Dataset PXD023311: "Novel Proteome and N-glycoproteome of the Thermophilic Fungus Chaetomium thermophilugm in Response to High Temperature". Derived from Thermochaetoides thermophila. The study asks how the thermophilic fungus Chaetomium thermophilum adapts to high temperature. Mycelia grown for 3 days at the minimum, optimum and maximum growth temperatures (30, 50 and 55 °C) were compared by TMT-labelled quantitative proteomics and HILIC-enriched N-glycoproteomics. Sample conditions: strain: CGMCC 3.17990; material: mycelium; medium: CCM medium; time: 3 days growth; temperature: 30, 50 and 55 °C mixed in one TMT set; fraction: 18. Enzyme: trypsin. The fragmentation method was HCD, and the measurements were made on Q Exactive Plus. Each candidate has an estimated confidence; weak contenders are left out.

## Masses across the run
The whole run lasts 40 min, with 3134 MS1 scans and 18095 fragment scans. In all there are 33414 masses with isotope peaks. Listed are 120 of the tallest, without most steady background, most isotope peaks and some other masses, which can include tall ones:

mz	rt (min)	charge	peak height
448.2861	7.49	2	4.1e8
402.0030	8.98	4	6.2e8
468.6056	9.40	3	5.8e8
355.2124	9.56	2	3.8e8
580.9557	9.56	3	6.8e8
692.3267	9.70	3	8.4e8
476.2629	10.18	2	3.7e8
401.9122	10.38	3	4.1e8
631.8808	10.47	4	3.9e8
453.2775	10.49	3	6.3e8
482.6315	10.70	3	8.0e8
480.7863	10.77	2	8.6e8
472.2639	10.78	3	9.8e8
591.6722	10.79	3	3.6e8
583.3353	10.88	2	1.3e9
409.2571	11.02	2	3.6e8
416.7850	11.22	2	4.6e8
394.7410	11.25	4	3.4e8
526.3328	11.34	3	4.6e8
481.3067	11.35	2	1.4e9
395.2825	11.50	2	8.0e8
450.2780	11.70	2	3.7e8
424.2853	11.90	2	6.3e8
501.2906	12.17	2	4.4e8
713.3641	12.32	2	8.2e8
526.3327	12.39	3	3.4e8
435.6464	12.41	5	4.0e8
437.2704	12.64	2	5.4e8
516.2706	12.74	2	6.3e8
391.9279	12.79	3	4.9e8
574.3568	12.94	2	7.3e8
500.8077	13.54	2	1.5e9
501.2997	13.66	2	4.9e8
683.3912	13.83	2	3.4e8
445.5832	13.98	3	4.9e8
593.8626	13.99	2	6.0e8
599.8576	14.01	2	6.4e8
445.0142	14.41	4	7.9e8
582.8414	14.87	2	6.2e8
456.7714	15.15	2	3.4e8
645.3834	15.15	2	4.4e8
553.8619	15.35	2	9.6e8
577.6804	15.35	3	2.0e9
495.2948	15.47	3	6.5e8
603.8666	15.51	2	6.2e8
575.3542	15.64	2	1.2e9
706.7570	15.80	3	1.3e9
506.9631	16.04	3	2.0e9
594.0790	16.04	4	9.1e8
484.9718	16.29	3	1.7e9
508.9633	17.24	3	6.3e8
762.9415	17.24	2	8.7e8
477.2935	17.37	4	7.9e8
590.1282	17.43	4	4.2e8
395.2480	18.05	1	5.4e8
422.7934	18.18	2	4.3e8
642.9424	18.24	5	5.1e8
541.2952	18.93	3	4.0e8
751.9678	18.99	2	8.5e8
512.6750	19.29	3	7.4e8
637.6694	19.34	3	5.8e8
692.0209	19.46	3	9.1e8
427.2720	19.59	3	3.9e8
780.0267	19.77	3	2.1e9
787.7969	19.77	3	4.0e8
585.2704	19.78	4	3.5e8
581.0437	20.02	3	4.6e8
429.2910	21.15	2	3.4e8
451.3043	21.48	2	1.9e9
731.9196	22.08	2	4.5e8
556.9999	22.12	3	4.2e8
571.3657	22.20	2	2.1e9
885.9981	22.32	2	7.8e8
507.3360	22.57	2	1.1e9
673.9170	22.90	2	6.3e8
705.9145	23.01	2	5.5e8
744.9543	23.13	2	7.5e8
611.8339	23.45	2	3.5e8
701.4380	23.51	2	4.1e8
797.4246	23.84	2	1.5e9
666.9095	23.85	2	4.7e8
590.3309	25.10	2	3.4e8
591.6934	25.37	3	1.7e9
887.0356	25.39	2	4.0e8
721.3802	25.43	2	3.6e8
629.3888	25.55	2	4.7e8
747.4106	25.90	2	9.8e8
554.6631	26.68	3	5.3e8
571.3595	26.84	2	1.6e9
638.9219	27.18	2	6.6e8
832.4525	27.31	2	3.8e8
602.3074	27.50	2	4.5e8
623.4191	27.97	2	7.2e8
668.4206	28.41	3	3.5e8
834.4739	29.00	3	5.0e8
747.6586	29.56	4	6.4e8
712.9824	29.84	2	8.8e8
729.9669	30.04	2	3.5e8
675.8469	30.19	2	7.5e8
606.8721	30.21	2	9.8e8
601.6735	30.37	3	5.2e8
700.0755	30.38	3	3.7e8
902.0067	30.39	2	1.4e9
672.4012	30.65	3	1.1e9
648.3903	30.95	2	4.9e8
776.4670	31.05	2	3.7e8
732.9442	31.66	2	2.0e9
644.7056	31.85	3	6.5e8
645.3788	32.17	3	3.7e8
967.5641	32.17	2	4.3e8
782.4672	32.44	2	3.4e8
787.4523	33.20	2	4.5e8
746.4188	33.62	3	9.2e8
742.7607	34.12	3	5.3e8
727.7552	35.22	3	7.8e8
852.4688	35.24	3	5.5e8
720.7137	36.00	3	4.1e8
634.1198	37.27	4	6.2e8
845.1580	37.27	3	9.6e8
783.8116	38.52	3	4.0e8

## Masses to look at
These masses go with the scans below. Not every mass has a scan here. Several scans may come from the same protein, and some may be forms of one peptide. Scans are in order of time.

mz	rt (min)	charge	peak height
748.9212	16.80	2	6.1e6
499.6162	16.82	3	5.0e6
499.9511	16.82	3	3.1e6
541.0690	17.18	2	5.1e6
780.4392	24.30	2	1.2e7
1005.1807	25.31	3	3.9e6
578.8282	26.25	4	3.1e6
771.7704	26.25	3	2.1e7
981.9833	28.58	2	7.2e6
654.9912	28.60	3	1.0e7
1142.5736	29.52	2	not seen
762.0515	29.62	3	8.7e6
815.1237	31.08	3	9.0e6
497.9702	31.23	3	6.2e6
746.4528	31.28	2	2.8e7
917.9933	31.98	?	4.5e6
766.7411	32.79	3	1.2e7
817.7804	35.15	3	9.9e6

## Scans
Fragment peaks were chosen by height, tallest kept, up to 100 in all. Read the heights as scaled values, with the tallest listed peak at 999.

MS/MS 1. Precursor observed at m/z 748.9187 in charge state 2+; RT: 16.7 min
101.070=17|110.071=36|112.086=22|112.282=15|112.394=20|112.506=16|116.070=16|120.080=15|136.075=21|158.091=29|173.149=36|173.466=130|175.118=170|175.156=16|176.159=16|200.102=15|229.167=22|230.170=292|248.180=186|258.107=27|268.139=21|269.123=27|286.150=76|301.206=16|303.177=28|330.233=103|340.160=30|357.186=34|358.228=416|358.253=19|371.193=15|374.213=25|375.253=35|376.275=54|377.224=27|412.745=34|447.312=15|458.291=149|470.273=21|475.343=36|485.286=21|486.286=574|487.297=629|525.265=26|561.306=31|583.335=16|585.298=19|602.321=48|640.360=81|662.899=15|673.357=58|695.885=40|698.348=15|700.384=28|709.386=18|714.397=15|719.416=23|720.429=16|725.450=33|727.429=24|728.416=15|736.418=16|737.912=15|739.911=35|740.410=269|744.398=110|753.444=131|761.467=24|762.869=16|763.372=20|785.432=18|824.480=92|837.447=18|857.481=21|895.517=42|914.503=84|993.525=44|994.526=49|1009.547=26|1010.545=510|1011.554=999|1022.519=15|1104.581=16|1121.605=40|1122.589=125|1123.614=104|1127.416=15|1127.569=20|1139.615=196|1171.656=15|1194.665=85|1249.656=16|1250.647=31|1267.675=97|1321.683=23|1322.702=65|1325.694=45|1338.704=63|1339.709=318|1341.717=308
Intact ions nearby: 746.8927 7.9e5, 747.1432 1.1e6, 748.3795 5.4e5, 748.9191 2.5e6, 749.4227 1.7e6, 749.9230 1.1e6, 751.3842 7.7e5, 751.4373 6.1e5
Proposed sequence: [TMT6plex]-QQPGIAADLAQR
Est. probability: 99%
Protein: Acetyl-CoA carboxylase-like protein (CTHT_0021690, G0S3L5, Chaetomium thermophilum)
Fragment matches:
ion	m/z
Imm-Q	101.070
Imm-R-NH3	112.086
y1-NH3	158.091
y1	175.118
int(AQ)	200.102
cleaved tag	230.170
int(AAD)	258.107
y2-NH3	286.150
y2	303.177
a1	330.233
y3-NH3	357.186
b1	358.228
int(IAAD)	371.193
y3	374.213
a2	458.291
y4-NH3	470.273
b2	486.286
y4	487.297
int(PGIAAD)	525.265
y11-H2O(2+)	561.306
b3	583.335
y5-NH3	585.298
y5	602.321
b4	640.360
y6	673.357
a5	725.450
b5-NH3	736.418
parent-H2O(2+)	739.911
parent-NH3(2+)	740.410
y7	744.398
b5	753.444
b6	824.480
y8	857.481
b7	895.517
y9	914.503
b8-NH3	993.525
y10-NH3	994.526
b8	1010.545
y10	1011.554
y11-H2O	1121.605
y11-NH3	1122.589
y11	1139.615
b10	1194.665

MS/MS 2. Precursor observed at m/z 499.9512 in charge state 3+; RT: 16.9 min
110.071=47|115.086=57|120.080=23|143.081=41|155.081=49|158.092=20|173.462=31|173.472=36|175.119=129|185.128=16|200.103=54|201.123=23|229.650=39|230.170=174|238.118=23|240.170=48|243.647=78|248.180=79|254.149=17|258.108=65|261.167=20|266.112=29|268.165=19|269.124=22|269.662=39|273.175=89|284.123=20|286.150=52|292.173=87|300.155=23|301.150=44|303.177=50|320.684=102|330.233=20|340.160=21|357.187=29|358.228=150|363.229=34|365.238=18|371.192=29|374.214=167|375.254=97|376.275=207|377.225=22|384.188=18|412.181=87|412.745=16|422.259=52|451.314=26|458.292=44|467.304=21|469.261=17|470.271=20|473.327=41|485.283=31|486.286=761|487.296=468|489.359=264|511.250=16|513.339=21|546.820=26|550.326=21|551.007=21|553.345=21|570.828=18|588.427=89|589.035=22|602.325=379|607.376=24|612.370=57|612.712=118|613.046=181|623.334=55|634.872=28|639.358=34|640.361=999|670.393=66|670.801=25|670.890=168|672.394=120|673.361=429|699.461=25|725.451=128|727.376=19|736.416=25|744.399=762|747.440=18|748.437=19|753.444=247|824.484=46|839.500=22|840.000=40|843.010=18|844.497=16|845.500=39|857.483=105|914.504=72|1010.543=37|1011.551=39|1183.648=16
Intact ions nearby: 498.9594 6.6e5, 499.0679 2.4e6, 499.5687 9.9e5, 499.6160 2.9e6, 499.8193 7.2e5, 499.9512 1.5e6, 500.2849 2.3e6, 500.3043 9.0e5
Proposed sequence: [TMT6plex]-QQPGIAADLAQR at M+1
Est. probability: 99%
Protein: Acetyl-CoA carboxylase-like protein (CTHT_0021690, G0S3L5, Chaetomium thermophilum)
Fragment matches:
ion	m/z
int(AA-CO)	115.086
int(AA)	143.081
int(PG)	155.081
y1-NH3	158.092
y1	175.119
int(IA)	185.128
int(AQ)	200.103
cleaved tag	230.170
int(AAD)	258.108
int(PGI)	268.165
y2-NH3	286.150
int(ADL)	300.155
y2	303.177
a1	330.233
y3-NH3	357.187
b1	358.228
int(IAAD)	371.192
y3	374.214
a2	458.292
b2-NH3	469.261
y4-NH3	470.271
b2	486.286
y4	487.296
y5	602.325
b4-NH3	623.334
b4	640.361
y6	673.361
a5	725.451
y7-NH3	727.376
b5-NH3	736.416
y7	744.399
b5	753.444
b6	824.484
y8	857.483
y9	914.504
b8	1010.543
y10	1011.551

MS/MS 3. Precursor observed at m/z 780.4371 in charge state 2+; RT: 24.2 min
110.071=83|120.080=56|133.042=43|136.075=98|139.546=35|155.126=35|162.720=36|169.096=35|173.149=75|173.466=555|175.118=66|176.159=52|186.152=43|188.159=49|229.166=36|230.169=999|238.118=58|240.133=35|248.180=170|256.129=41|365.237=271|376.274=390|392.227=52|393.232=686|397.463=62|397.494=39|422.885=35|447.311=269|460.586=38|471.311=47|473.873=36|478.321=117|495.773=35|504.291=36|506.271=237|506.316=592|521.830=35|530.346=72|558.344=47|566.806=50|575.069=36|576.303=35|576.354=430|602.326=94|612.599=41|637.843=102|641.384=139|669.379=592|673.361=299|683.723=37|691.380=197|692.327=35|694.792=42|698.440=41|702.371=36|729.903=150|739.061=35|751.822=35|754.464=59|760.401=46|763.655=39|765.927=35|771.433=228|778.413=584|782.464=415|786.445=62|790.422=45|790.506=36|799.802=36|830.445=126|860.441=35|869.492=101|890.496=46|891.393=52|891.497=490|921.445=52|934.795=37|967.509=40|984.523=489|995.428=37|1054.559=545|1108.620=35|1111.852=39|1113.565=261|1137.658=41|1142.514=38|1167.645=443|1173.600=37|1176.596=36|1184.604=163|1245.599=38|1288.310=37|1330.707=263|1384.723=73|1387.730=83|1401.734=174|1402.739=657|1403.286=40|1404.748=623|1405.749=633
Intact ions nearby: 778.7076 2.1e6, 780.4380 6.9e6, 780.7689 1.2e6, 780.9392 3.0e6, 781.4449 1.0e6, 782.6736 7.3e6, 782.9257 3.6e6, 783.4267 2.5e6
Proposed sequence: [TMT6plex]-YLYLSDEAK[TMT6plex]
Est. probability: 99%
Protein: Acetyl-CoA carboxylase-like protein (CTHT_0021690, G0S3L5, Chaetomium thermophilum)
Fragment matches:
ion	m/z
Imm-Y	136.075
cleaved tag	230.169
a1	365.237
y1	376.274
b1	393.232
y2	447.311
a2	478.321
b2	506.316
y3-H2O	558.344
y3	576.354
a3	641.384
b3	669.379
y4	691.380
a4	754.464
y5-H2O	760.401
parent-H2O(2+)	771.433
y5	778.413
b4	782.464
b5	869.492
y6	891.497
b6	984.523
y7	1054.559
b7	1113.565
y8	1167.645
b8	1184.604

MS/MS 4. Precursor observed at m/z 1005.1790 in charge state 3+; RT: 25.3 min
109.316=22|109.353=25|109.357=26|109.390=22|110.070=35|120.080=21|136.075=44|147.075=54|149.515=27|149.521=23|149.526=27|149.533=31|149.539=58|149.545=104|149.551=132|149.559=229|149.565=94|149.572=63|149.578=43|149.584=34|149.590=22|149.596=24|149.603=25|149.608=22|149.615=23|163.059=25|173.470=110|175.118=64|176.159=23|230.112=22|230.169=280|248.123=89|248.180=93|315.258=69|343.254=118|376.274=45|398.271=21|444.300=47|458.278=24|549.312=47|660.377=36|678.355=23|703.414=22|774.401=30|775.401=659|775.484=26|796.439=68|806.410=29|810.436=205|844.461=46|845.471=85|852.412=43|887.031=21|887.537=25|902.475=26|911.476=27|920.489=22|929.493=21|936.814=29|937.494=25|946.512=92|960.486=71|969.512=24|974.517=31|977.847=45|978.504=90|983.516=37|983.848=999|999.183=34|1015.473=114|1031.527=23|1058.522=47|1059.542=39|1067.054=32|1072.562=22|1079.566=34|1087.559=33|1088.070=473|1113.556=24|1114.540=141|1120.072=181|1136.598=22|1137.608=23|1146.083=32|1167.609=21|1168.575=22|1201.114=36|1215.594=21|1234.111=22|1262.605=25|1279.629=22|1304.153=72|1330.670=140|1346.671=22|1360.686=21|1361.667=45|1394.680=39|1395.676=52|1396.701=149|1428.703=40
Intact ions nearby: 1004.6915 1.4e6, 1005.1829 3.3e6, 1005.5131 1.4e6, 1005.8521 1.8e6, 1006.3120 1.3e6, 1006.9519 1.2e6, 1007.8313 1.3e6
Proposed sequence: [TMT6plex]-ITSEDPGEGFK[TMT6plex]PSSGM[Oxidation]LQELNFR
Est. probability: 99%
Protein: Acetyl-CoA carboxylase-like protein (CTHT_0021690, G0S3L5, Chaetomium thermophilum)
Fragment matches:
ion	m/z
Imm-F	120.080
y1	175.118
cleaved tag	230.169
a1	315.258
b1	343.254
b2	444.300
y4	549.312
b4	660.377
y5	678.355
b5	775.401
y6	806.410
b11(2+)	810.436
int(PGEGFK[TMT6plex])	845.471
b13(2+)	902.475
b7-H2O	911.476
b14-NH3(2+)	937.494
y15-CH4SO(2+)	946.512
y15-H2O(2+)	969.512
b15(2+)	974.517
y15(2+)	978.504
parent-CH4SO(3+)	983.848
parent-H2O(3+)	999.183
b8	1058.522
y18-CH4SO(2+)	1088.070
y18(2+)	1120.072
b18(2+)	1168.575
b10	1262.605
y12-CH4SO	1330.670
b21(2+)	1346.671
y12	1394.680
y12+i	1395.676

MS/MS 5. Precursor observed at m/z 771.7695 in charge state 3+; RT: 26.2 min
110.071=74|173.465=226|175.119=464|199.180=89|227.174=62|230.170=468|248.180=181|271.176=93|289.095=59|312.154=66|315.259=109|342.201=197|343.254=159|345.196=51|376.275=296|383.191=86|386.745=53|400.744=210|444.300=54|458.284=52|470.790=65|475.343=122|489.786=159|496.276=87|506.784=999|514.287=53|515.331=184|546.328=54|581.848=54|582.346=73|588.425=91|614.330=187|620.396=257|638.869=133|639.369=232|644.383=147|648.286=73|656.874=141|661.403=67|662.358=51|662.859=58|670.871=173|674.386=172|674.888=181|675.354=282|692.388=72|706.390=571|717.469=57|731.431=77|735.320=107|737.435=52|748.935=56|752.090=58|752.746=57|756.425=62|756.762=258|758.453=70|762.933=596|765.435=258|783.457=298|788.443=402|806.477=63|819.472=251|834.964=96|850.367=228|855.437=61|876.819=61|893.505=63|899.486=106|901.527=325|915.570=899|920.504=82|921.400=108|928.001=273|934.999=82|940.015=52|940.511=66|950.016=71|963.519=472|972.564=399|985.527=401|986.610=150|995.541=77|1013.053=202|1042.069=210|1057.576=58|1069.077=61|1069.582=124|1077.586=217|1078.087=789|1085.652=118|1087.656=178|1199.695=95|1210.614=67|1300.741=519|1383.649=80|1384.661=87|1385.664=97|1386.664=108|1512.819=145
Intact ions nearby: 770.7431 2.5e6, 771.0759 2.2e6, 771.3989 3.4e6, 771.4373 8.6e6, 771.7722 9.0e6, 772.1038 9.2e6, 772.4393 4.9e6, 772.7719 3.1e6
Proposed sequence: [TMT6plex]-LTAERPDTNLAIIC[Carbamidomethyl]GAVIR at M+1
Est. probability: 99%
Protein: Acetyl-CoA carboxylase-like protein (CTHT_0021690, G0S3L5, Chaetomium thermophilum)
Fragment matches:
ion	m/z
y1	175.119
int(II-CO)	199.180
int(II)	227.174
cleaved tag	230.170
y2-NH3	271.176
int(C[Carbamidomethyl]GA)	289.095
a1	315.259
b1	343.254
b5(2+)	400.744
b2	444.300
b7(2+)	506.784
b9(2+)	614.330
b4	644.383
b10-NH3(2+)	662.358
b10-NH3(2+)+i	662.859
b10(2+)	670.871
y6	675.354
b11(2+)	706.390
b12(2+)	762.933
parent-H2O(3+)	765.435
b5-NH3	783.457
y7	788.443
b13(2+)	819.472
y15(2+)	834.964
b14(2+)	899.486
y8	901.527
b15(2+)	928.001
y17(2+)	934.999
b16(2+)	963.519
y9	972.564
y18(2+)	985.527
b7-NH3	995.541
b17(2+)	1013.053
y10	1085.652
y11	1199.695
b9-NH3	1210.614
y12	1300.741
y14	1512.819

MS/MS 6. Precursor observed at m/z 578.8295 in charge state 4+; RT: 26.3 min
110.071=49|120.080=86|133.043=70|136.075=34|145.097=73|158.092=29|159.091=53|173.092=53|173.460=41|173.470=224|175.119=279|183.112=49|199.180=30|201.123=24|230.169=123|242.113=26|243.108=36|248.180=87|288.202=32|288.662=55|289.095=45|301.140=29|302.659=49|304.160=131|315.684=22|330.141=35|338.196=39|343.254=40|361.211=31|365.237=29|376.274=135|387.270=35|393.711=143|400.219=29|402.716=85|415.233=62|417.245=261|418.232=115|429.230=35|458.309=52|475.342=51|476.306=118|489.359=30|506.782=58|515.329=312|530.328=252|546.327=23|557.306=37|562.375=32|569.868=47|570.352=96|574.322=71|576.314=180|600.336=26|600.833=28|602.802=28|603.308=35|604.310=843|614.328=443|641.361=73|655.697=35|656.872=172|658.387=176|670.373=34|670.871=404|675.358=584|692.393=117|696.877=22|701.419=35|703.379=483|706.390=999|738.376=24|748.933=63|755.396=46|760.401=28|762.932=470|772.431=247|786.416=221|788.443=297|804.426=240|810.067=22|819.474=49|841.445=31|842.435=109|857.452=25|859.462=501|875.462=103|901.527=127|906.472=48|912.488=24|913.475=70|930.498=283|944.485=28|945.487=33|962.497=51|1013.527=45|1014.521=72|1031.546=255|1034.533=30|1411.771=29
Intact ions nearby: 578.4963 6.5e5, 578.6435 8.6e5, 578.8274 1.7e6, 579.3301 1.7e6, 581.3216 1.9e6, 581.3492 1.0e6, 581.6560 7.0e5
Proposed sequence: [TMT6plex]-LTAERPDTNLAIIC[Carbamidomethyl]GAVIR
Est. probability: 99%
Protein: Acetyl-CoA carboxylase-like protein (CTHT_0021690, G0S3L5, Chaetomium thermophilum)
Fragment matches:
ion	m/z
Imm-C(cam)	133.043
y1-NH3	158.092
y1	175.119
cleaved tag	230.169
y2	288.202
int(C[Carbamidomethyl]GA)	289.095
b1	343.254
y3	387.270
int(TNLA)	400.219
y4	458.309
b7(2+)	506.782
b8(2+)	557.306
parent-H2O(4+)	574.322
b9(2+)	614.328
b10(2+)	670.871
y6	675.358
b11(2+)	706.390
b12(2+)	762.932
y7	788.443
b13(2+)	819.474
y8	901.527
b11	1411.771

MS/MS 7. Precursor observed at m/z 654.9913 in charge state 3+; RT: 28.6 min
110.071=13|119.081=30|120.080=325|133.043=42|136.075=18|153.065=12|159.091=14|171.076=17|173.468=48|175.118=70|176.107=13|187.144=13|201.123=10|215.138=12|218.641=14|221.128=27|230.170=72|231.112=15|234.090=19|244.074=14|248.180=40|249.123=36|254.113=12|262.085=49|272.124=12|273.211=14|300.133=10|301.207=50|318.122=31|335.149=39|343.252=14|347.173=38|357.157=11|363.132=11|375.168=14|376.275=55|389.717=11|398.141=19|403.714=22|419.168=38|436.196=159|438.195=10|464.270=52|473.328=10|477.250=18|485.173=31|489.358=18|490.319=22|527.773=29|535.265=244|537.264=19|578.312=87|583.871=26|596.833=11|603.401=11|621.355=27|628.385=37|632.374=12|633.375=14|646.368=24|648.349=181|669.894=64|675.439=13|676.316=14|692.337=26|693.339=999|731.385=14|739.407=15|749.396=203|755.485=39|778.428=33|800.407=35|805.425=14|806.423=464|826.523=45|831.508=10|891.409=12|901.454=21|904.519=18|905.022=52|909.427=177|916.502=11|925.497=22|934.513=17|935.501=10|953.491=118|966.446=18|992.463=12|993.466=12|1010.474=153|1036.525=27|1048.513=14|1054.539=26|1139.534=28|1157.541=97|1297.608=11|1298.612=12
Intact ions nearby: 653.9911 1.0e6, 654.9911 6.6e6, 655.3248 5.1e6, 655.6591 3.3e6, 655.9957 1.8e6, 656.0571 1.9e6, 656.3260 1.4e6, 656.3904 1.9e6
Proposed sequence: [TMT6plex]-AYNDIFTC[Carbamidomethyl]TLVTC[Carbamidomethyl]R
Est. probability: 99%
Protein: Acetyl-CoA carboxylase-like protein (CTHT_0021690, G0S3L5, Chaetomium thermophilum)
Fragment matches:
ion	m/z
Imm-F	120.080
Imm-C(cam)	133.043
Imm-Y	136.075
y1	175.118
int(TL-CO)	187.144
int(VT)	201.123
int(TL)	215.138
int(FT-CO)	221.128
cleaved tag	230.170
int(FT-H2O)	231.112
int(TC[Carbamidomethyl]-CO)	234.090
int(TC[Carbamidomethyl]-H2O)	244.074
int(FT)	249.123
int(TC[Carbamidomethyl])	262.085
a1	273.211
b1	301.207
y2-NH3	318.122
y2	335.149
int(C[Carbamidomethyl]TL-H2O)	357.157
int(TC[Carbamidomethyl]T)	363.132
int(C[Carbamidomethyl]TL)	375.168
y3-NH3	419.168
y3	436.196
b2	464.270
y4	535.265
b3	578.312
y5	648.349
b4-NH3	676.316
b4	693.339
y6-H2O	731.385
y6	749.396
a5	778.428
b5	806.423
y7-H2O	891.409
y7	909.427
a6	925.497
b6	953.491
y8-H2O	992.463
y8-H2O+i	993.466
y8	1010.474
b7-H2O	1036.525
b7	1054.539
y9-H2O	1139.534
y9	1157.541
b9-H2O	1297.608
b9-H2O+i	1298.612

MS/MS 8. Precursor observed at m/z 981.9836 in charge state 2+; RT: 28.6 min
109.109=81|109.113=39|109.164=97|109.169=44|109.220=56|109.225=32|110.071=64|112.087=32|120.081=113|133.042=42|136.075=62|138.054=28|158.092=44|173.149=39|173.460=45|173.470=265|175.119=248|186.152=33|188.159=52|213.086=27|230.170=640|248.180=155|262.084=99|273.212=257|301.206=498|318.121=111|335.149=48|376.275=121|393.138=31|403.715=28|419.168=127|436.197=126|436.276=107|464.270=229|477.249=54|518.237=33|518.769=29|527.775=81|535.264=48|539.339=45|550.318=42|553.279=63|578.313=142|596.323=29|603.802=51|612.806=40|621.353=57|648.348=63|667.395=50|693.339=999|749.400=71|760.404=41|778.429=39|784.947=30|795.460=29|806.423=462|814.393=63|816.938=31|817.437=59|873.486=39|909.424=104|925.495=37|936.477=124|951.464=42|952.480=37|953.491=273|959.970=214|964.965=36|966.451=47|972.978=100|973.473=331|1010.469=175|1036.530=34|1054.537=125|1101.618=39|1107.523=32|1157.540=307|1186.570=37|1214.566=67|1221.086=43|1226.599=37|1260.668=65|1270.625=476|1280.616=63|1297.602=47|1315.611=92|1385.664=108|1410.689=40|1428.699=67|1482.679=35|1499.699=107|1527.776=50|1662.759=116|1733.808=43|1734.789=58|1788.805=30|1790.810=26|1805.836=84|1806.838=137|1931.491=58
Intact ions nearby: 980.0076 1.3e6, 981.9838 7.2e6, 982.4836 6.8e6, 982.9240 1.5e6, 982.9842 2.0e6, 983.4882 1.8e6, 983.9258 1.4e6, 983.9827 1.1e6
Same neutral mass as scan 7, in a different charge state and at about the same time. Shared peaks include that scan's y2, y3, y4, y5, y6, y7, y8 and y9.
Proposed sequence: [TMT6plex]-AYNDIFTC[Carbamidomethyl]TLVTC[Carbamidomethyl]R
Est. probability: 99%
Protein: Acetyl-CoA carboxylase-like protein (CTHT_0021690, G0S3L5, Chaetomium thermophilum)
Fragment matches:
ion	m/z
Imm-R-NH3	112.087
Imm-F	120.081
Imm-C(cam)	133.042
Imm-Y	136.075
y1-NH3	158.092
y1	175.119
cleaved tag	230.170
int(TC[Carbamidomethyl])	262.084
a1	273.212
b1	301.206
y2-NH3	318.121
y2	335.149
int(YND)	393.138
y3-NH3	419.168
y3	436.197
a2	436.276
b2	464.270
y4-NH3	518.237
y4	535.264
a3	550.318
b3	578.313
y5	648.348
b4	693.339
y6	749.400
a5	778.429
b5	806.423
y7	909.424
a6	925.495
b6	953.491
parent-H2O(2+)	972.978
parent-NH3(2+)	973.473
y8	1010.469
b7-H2O	1036.530
b7	1054.537
y9	1157.540
a8	1186.570
b8	1214.566
y10	1270.625
b9-H2O	1297.602
b9	1315.611
y11	1385.664
b10-H2O	1410.689
b10	1428.699
y12-NH3	1482.679
y12	1499.699
b11	1527.776
y13	1662.759

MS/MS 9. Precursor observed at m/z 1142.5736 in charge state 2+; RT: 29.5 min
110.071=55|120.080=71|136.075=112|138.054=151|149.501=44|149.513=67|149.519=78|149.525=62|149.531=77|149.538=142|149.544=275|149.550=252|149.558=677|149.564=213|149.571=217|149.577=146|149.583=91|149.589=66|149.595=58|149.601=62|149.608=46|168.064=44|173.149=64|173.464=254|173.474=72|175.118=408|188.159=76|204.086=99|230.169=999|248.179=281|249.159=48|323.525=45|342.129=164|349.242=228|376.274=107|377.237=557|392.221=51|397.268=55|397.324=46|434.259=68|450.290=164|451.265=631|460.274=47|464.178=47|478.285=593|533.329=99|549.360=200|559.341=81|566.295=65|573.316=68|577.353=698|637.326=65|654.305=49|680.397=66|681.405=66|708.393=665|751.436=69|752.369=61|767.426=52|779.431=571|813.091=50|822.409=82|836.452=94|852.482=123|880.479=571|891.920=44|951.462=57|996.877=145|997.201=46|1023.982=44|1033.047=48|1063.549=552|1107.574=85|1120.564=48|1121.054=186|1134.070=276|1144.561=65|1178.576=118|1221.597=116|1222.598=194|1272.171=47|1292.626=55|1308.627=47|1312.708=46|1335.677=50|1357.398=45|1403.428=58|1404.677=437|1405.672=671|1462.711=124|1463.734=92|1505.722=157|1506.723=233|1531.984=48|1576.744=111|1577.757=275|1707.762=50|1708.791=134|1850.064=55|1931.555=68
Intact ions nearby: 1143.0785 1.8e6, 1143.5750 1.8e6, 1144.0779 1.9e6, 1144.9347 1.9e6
Proposed sequence: [TMT6plex]-FTVMATPEDLQANADYIR
Est. probability: 99%
Protein: Acetyl-CoA carboxylase-like protein (CTHT_0021690, G0S3L5, Chaetomium thermophilum)
Fragment matches:
ion	m/z
Imm-F	120.080
Imm-Y	136.075
y1	175.118
cleaved tag	230.169
int(PED)	342.129
a1	349.242
b1	377.237
a2	450.290
y3	451.265
b2-H2O	460.274
int(NADY)	464.178
b2	478.285
a3	549.360
b3-H2O	559.341
y4	566.295
b3	577.353
y5	637.326
int(PEDLQA)	654.305
a4	680.397
b4	708.393
a5	751.436
b5	779.431
y7	822.409
a6	852.482
b6	880.479
y9	1063.549
parent-NH3(2+)	1134.070
y10	1178.576
b9	1221.597
y12	1404.677
y12+i	1405.672
y13	1505.722
y13+i	1506.723
y14	1576.744

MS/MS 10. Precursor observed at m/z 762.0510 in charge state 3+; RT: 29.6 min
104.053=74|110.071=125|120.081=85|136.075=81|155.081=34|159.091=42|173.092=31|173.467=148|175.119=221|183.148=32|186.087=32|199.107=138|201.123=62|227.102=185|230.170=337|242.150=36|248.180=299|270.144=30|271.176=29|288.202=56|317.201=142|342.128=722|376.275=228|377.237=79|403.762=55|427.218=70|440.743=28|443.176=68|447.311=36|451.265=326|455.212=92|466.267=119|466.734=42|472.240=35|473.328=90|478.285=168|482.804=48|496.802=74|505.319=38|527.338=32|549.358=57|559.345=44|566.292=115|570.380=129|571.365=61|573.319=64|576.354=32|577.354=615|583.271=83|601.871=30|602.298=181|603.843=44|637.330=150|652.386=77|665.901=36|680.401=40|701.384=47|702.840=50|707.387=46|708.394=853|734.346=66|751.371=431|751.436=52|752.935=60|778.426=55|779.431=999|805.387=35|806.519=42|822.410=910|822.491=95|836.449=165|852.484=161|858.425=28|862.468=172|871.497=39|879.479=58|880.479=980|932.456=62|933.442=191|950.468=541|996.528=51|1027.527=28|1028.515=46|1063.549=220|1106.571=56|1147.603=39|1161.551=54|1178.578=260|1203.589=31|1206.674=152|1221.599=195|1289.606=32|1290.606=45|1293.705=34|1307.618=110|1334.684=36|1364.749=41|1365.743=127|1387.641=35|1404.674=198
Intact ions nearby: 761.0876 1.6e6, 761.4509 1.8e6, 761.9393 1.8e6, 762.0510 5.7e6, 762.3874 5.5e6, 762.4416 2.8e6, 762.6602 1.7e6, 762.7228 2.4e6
Same neutral mass as scan 9, at another charge and at about the same time. The peaks in common include that scan's y1, y3, y4, y5, y7, y9, y10 and y12.
Proposed sequence: [TMT6plex]-FTVMATPEDLQANADYIR
Est. probability: 99%
Protein: Acetyl-CoA carboxylase-like protein (CTHT_0021690, G0S3L5, Chaetomium thermophilum)
Fragment matches:
ion	m/z
Imm-M	104.053
Imm-F	120.081
Imm-Y	136.075
int(AT-H2O)	155.081
int(AT)	173.092
y1	175.119
int(AN)	186.087
int(TP)	199.107
int(TV)	201.123
int(PE)	227.102
cleaved tag	230.170
int(LQ)	242.150
int(ATP)	270.144
y2-NH3	271.176
y2	288.202
int(PED)	342.128
b1	377.237
int(TPED)	443.176
y3	451.265
int(PEDL)	455.212
y8-H2O(2+)	466.734
b2	478.285
a3	549.358
b3-H2O	559.345
y4	566.292
b3	577.354
int(PEDLQ)	583.271
y5	637.330
a4	680.401
y12(2+)	702.840
b4	708.394
y6-NH3	734.346
y6	751.371
a5	751.436
b5	779.431
y7-NH3	805.387
y7	822.410
a6	852.484
b6-H2O	862.468
b6	880.479
y8-H2O	932.456
y8-NH3	933.442
y8	950.468
y9	1063.549
b8	1106.571
y10-NH3	1161.551
y10	1178.578
b9-H2O	1203.589
b9	1221.599
y11-H2O	1289.606
y11-H2O+i	1290.606
y11	1307.618
b10	1334.684
y12-NH3	1387.641
y12	1404.674

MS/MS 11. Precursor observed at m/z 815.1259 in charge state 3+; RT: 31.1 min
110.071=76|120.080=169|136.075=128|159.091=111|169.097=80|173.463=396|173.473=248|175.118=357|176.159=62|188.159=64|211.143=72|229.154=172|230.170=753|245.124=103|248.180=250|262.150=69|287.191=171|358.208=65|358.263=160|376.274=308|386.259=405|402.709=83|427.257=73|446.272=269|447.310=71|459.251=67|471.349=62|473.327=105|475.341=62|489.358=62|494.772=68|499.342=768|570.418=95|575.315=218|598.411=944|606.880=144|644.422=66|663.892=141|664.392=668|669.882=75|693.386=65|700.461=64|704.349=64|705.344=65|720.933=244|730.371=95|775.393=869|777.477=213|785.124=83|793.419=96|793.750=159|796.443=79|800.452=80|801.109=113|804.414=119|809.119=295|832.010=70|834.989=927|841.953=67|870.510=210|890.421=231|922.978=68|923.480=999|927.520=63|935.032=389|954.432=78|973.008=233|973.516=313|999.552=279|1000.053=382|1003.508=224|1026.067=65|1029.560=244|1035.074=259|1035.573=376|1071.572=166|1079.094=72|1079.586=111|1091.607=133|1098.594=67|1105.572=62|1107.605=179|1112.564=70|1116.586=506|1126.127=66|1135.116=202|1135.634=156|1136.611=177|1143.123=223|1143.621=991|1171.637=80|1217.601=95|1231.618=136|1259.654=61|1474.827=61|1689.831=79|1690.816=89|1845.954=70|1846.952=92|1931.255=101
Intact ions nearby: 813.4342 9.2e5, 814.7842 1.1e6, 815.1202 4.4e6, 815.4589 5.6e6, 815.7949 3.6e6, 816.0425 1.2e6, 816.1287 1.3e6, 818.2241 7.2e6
Proposed sequence: [TMT6plex]-GVIVPC[Carbamidomethyl]K[TMT6plex]DLLDAEEALSR
Est. probability: 99%
Protein: Acetyl-CoA carboxylase-like protein (CTHT_0021690, G0S3L5, Chaetomium thermophilum)
Fragment matches:
ion	m/z
y1	175.118
cleaved tag	230.170
y2-NH3	245.124
y2	262.150
b1	287.191
y3-NH3	358.208
a2	358.263
b2	386.259
y4	446.272
a3	471.349
b3	499.342
a4	570.418
y5	575.315
b4	598.411
b7(2+)	606.880
b8(2+)	664.392
y6	704.349
b9(2+)	720.933
int(PC[Carbamidomethyl]K[TMT6plex]D)	730.371
y7	775.393
b10(2+)	777.477
parent-H2O(3+)	809.119
b11(2+)	834.989
b12(2+)	870.510
y8	890.421
y14(2+)	923.480
b13(2+)	935.032
y15(2+)	973.008
y15(2+)+i	973.516
b14(2+)	999.552
b14(2+)+i	1000.053
y9	1003.508
b15-H2O(2+)	1026.067
y16(2+)	1029.560
b15(2+)	1035.074
b15(2+)+i	1035.573
y17(2+)	1079.094
y17(2+)+i	1079.586
b16(2+)	1091.607
y10	1116.586
b17-H2O(2+)	1126.127
b17(2+)	1135.116
y11	1231.618
y14	1845.954
y14+i	1846.952

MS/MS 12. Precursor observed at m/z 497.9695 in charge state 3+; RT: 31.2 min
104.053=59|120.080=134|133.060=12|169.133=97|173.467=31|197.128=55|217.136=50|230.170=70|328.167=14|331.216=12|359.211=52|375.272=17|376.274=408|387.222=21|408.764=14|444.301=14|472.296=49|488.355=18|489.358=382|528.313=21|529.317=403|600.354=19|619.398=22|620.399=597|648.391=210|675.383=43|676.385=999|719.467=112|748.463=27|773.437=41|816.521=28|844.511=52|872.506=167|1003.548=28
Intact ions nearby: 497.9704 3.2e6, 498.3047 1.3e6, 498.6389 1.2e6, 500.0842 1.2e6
Proposed sequence: [TMT6plex]-EIGFPVMIK[TMT6plex]
Est. probability: 99%
Protein: Acetyl-CoA carboxylase-like protein (CTHT_0021690, G0S3L5, Chaetomium thermophilum)
Fragment matches:
ion	m/z
Imm-M	104.053
Imm-F	120.080
int(PV-CO)	169.133
int(PV)	197.128
cleaved tag	230.170
int(PVM)	328.167
a1	331.216
b1	359.211
y1	376.274
y5(2+)	408.764
a2	444.301
b2	472.296
y2	489.358
b3	529.317
y3	620.399
a4	648.391
b4	676.385
y4	719.467
b5	773.437
y5	816.521
a6	844.511
b6	872.506
b7	1003.548

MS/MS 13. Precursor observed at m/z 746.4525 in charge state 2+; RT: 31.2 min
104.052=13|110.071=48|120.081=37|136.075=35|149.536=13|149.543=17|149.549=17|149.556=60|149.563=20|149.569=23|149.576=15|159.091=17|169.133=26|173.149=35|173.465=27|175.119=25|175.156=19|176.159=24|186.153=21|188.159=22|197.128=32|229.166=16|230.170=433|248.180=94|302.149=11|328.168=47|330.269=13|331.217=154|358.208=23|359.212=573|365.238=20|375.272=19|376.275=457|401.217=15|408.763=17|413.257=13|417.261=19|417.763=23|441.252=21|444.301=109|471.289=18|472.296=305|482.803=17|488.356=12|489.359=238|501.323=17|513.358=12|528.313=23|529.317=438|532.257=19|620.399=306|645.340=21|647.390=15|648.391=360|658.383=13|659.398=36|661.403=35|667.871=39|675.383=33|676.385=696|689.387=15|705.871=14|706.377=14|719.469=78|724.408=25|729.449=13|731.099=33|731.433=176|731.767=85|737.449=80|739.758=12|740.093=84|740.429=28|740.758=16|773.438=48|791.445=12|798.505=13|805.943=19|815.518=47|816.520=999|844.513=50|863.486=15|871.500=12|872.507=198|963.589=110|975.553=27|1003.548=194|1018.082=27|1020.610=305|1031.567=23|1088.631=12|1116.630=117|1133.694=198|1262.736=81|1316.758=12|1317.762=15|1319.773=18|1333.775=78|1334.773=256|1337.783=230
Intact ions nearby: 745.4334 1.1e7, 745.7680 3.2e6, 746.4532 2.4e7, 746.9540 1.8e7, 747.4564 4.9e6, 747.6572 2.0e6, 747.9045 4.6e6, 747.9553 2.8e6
Same neutral mass as scan 12, in a different charge state and at about the same time. The peaks in common include scan 12's b6, b7, y1, y2, y3, y4, y5 and y5(2+).
Proposed sequence: [TMT6plex]-EIGFPVMIK[TMT6plex]
Est. probability: 99%
Protein: Acetyl-CoA carboxylase-like protein (CTHT_0021690, G0S3L5, Chaetomium thermophilum)
Fragment matches:
ion	m/z
Imm-M	104.052
Imm-F	120.081
int(PV-CO)	169.133
int(PV)	197.128
cleaved tag	230.170
int(GFP)	302.149
int(PVM)	328.168
a1	331.217
b1	359.212
y1	376.275
int(GFPV)	401.217
y5(2+)	408.763
int(PVMI)	441.252
a2	444.301
b2	472.296
y2	489.359
a3	501.323
b3	529.317
y3	620.399
a4	648.391
b4	676.385
y4	719.469
parent-H2O(2+)	737.449
b5	773.438
y5	816.520
a6	844.513
b6	872.507
y6	963.589
a7	975.553
b7	1003.548
y7	1020.610
a8	1088.631
b8	1116.630
y8	1133.694

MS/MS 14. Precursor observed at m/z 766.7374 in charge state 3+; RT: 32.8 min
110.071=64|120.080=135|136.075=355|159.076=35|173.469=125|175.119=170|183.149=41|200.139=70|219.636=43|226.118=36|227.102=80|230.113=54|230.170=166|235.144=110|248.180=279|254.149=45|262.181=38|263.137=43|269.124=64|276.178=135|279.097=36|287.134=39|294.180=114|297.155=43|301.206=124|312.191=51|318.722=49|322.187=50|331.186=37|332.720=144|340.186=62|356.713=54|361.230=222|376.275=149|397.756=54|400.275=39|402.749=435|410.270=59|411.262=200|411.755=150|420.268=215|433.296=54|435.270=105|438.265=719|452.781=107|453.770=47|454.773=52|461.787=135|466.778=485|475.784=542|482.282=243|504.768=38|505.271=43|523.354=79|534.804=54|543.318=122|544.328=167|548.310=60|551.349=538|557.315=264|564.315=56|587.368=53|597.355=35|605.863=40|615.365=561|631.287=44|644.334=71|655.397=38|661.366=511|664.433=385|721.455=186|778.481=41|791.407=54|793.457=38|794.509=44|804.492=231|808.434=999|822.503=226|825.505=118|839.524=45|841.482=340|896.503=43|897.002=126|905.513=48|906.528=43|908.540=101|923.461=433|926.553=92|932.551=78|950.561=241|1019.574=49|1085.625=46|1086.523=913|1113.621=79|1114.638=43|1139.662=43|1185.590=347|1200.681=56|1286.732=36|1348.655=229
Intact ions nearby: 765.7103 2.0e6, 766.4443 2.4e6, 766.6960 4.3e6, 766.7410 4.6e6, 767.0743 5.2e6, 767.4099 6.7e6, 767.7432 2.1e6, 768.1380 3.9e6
Proposed sequence: [TMT6plex]-AHILGTQYVYDFPELFR
Est. probability: 99%
Protein: Acetyl-CoA carboxylase-like protein (CTHT_0021690, G0S3L5, Chaetomium thermophilum)
Fragment matches:
ion	m/z
Imm-H	110.071
Imm-F	120.080
Imm-Y	136.075
int(GT)	159.076
y1	175.119
b2(2+)	219.636
int(PE)	227.102
int(TQ)	230.113
cleaved tag	230.170
int(YV-CO)	235.144
int(YV)	263.137
int(GTQ-H2O)	269.124
b3(2+)	276.178
int(YD)	279.097
int(GTQ)	287.134
b1	301.206
y2	322.187
y5(2+)	331.186
b4(2+)	332.720
int(PEL)	340.186
b5(2+)	361.230
b6-H2O(2+)	402.749
a2	410.270
b6(2+)	411.755
y3	435.270
b2	438.265
b7-H2O(2+)	466.778
b7(2+)	475.784
a3	523.354
b8-H2O(2+)	548.310
b3	551.349
b8(2+)	557.315
y4	564.315
y5-NH3	644.334
y5	661.366
b4	664.433
b5	721.455
y6-NH3	791.407
a6	794.509
b6-H2O	804.492
y6	808.434
b6	822.503
y7	923.461
b7-H2O	932.551
b7	950.561
a8	1085.625
y8	1086.523
b8	1113.621
y9	1185.590
y10	1348.655

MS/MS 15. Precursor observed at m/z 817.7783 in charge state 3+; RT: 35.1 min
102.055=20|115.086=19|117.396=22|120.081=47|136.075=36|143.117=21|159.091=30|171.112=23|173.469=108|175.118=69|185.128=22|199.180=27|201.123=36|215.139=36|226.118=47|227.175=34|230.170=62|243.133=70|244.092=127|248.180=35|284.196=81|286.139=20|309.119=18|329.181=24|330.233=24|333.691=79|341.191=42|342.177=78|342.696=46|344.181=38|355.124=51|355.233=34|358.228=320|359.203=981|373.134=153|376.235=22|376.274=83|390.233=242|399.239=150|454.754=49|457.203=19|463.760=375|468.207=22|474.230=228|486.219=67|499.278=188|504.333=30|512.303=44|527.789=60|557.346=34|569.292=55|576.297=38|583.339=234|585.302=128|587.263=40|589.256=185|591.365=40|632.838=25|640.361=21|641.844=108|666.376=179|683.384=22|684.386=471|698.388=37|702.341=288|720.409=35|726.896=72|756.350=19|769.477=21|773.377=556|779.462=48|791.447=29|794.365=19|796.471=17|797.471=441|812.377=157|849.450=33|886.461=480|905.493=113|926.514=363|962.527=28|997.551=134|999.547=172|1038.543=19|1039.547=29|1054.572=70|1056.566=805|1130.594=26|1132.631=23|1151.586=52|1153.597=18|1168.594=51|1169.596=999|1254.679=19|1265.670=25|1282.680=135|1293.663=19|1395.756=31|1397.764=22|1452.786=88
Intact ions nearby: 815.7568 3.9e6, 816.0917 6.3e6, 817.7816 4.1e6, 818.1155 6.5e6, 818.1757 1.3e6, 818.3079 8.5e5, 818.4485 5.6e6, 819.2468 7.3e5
Proposed sequence: [TMT6plex]-QPGATLEAGDILGILALDDPSR
Est. probability: 99%
Protein: Acetyl-CoA carboxylase-like protein (CTHT_0021690, G0S3L5, Chaetomium thermophilum)
Fragment matches:
ion	m/z
Imm-E	102.055
int(LG-CO)	143.117
int(LG)	171.112
y1	175.118
int(LA)	185.128
int(IL-CO)	199.180
int(TL)	215.139
int(PGA)	226.118
int(IL)	227.175
cleaved tag	230.170
int(LE)	243.133
int(AGD)	244.092
int(ILG)	284.196
int(GDI)	286.139
a1	330.233
y3-H2O	341.191
y3-NH3	342.177
int(TLE)	344.181
int(GILA)	355.233
b1	358.228
y3	359.203
int(EAGD)	373.134
y4-NH3	457.203
y4	474.230
b3	512.303
int(PGATLE)	569.292
b4	583.339
y5	589.256
b5-H2O	666.376
b5	684.386
y6	702.341
y7-NH3	756.350
a6	769.477
y7	773.377
b6-H2O	779.462
b6	797.471
y8	886.461
b7	926.514
b8	997.551
y9	999.547
y10-NH3	1039.547
b9	1054.572
y10	1056.566
b10-H2O	1151.586
b10	1169.596
a11	1254.679
b11	1282.680
b12	1395.756
y13	1397.764
b13	1452.786

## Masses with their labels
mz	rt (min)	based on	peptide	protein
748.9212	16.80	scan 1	[TMT6plex]-QQPGIAADLAQR	Acetyl-CoA carboxylase-like protein (G0S3L5)
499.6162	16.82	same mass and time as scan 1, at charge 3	[TMT6plex]-QQPGIAADLAQR	Acetyl-CoA carboxylase-like protein (G0S3L5)
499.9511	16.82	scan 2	[TMT6plex]-QQPGIAADLAQR at M+1	Acetyl-CoA carboxylase-like protein (G0S3L5)
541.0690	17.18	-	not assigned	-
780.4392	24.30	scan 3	[TMT6plex]-YLYLSDEAK[TMT6plex]	Acetyl-CoA carboxylase-like protein (G0S3L5)
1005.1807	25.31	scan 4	[TMT6plex]-ITSEDPGEGFK[TMT6plex]PSSGM[Oxidation]LQELNFR	Acetyl-CoA carboxylase-like protein (G0S3L5)
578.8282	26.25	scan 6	[TMT6plex]-LTAERPDTNLAIIC[Carbamidomethyl]GAVIR	Acetyl-CoA carboxylase-like protein (G0S3L5)
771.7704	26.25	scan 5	[TMT6plex]-LTAERPDTNLAIIC[Carbamidomethyl]GAVIR at M+1	Acetyl-CoA carboxylase-like protein (G0S3L5)
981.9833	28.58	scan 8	[TMT6plex]-AYNDIFTC[Carbamidomethyl]TLVTC[Carbamidomethyl]R	Acetyl-CoA carboxylase-like protein (G0S3L5)
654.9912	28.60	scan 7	[TMT6plex]-AYNDIFTC[Carbamidomethyl]TLVTC[Carbamidomethyl]R	Acetyl-CoA carboxylase-like protein (G0S3L5)
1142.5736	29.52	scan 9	[TMT6plex]-FTVMATPEDLQANADYIR	Acetyl-CoA carboxylase-like protein (G0S3L5)
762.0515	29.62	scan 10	[TMT6plex]-FTVMATPEDLQANADYIR	Acetyl-CoA carboxylase-like protein (G0S3L5)
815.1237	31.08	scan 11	[TMT6plex]-GVIVPC[Carbamidomethyl]K[TMT6plex]DLLDAEEALSR	Acetyl-CoA carboxylase-like protein (G0S3L5)
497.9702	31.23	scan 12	[TMT6plex]-EIGFPVMIK[TMT6plex]	Acetyl-CoA carboxylase-like protein (G0S3L5)
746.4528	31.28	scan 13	[TMT6plex]-EIGFPVMIK[TMT6plex]	Acetyl-CoA carboxylase-like protein (G0S3L5)
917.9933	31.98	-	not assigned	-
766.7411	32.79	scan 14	[TMT6plex]-AHILGTQYVYDFPELFR	Acetyl-CoA carboxylase-like protein (G0S3L5)
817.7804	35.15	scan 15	[TMT6plex]-QPGATLEAGDILGILALDDPSR	Acetyl-CoA carboxylase-like protein (G0S3L5)

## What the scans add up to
- Scans 1, 2, 3, 4, 5, 6, 7, 8, 9, 10, 11, 12, 13, 14 and 15: 10 peptides of Acetyl-CoA carboxylase-like protein (CTHT_0021690, G0S3L5, Chaetomium thermophilum). These scans cover residues 93-110, 242-250, 457-479, 568-586, 751-772, 1189-1206, 1225-1236, 1538-1554, 1700-1708 and 1758-1771 of its 2297 residues.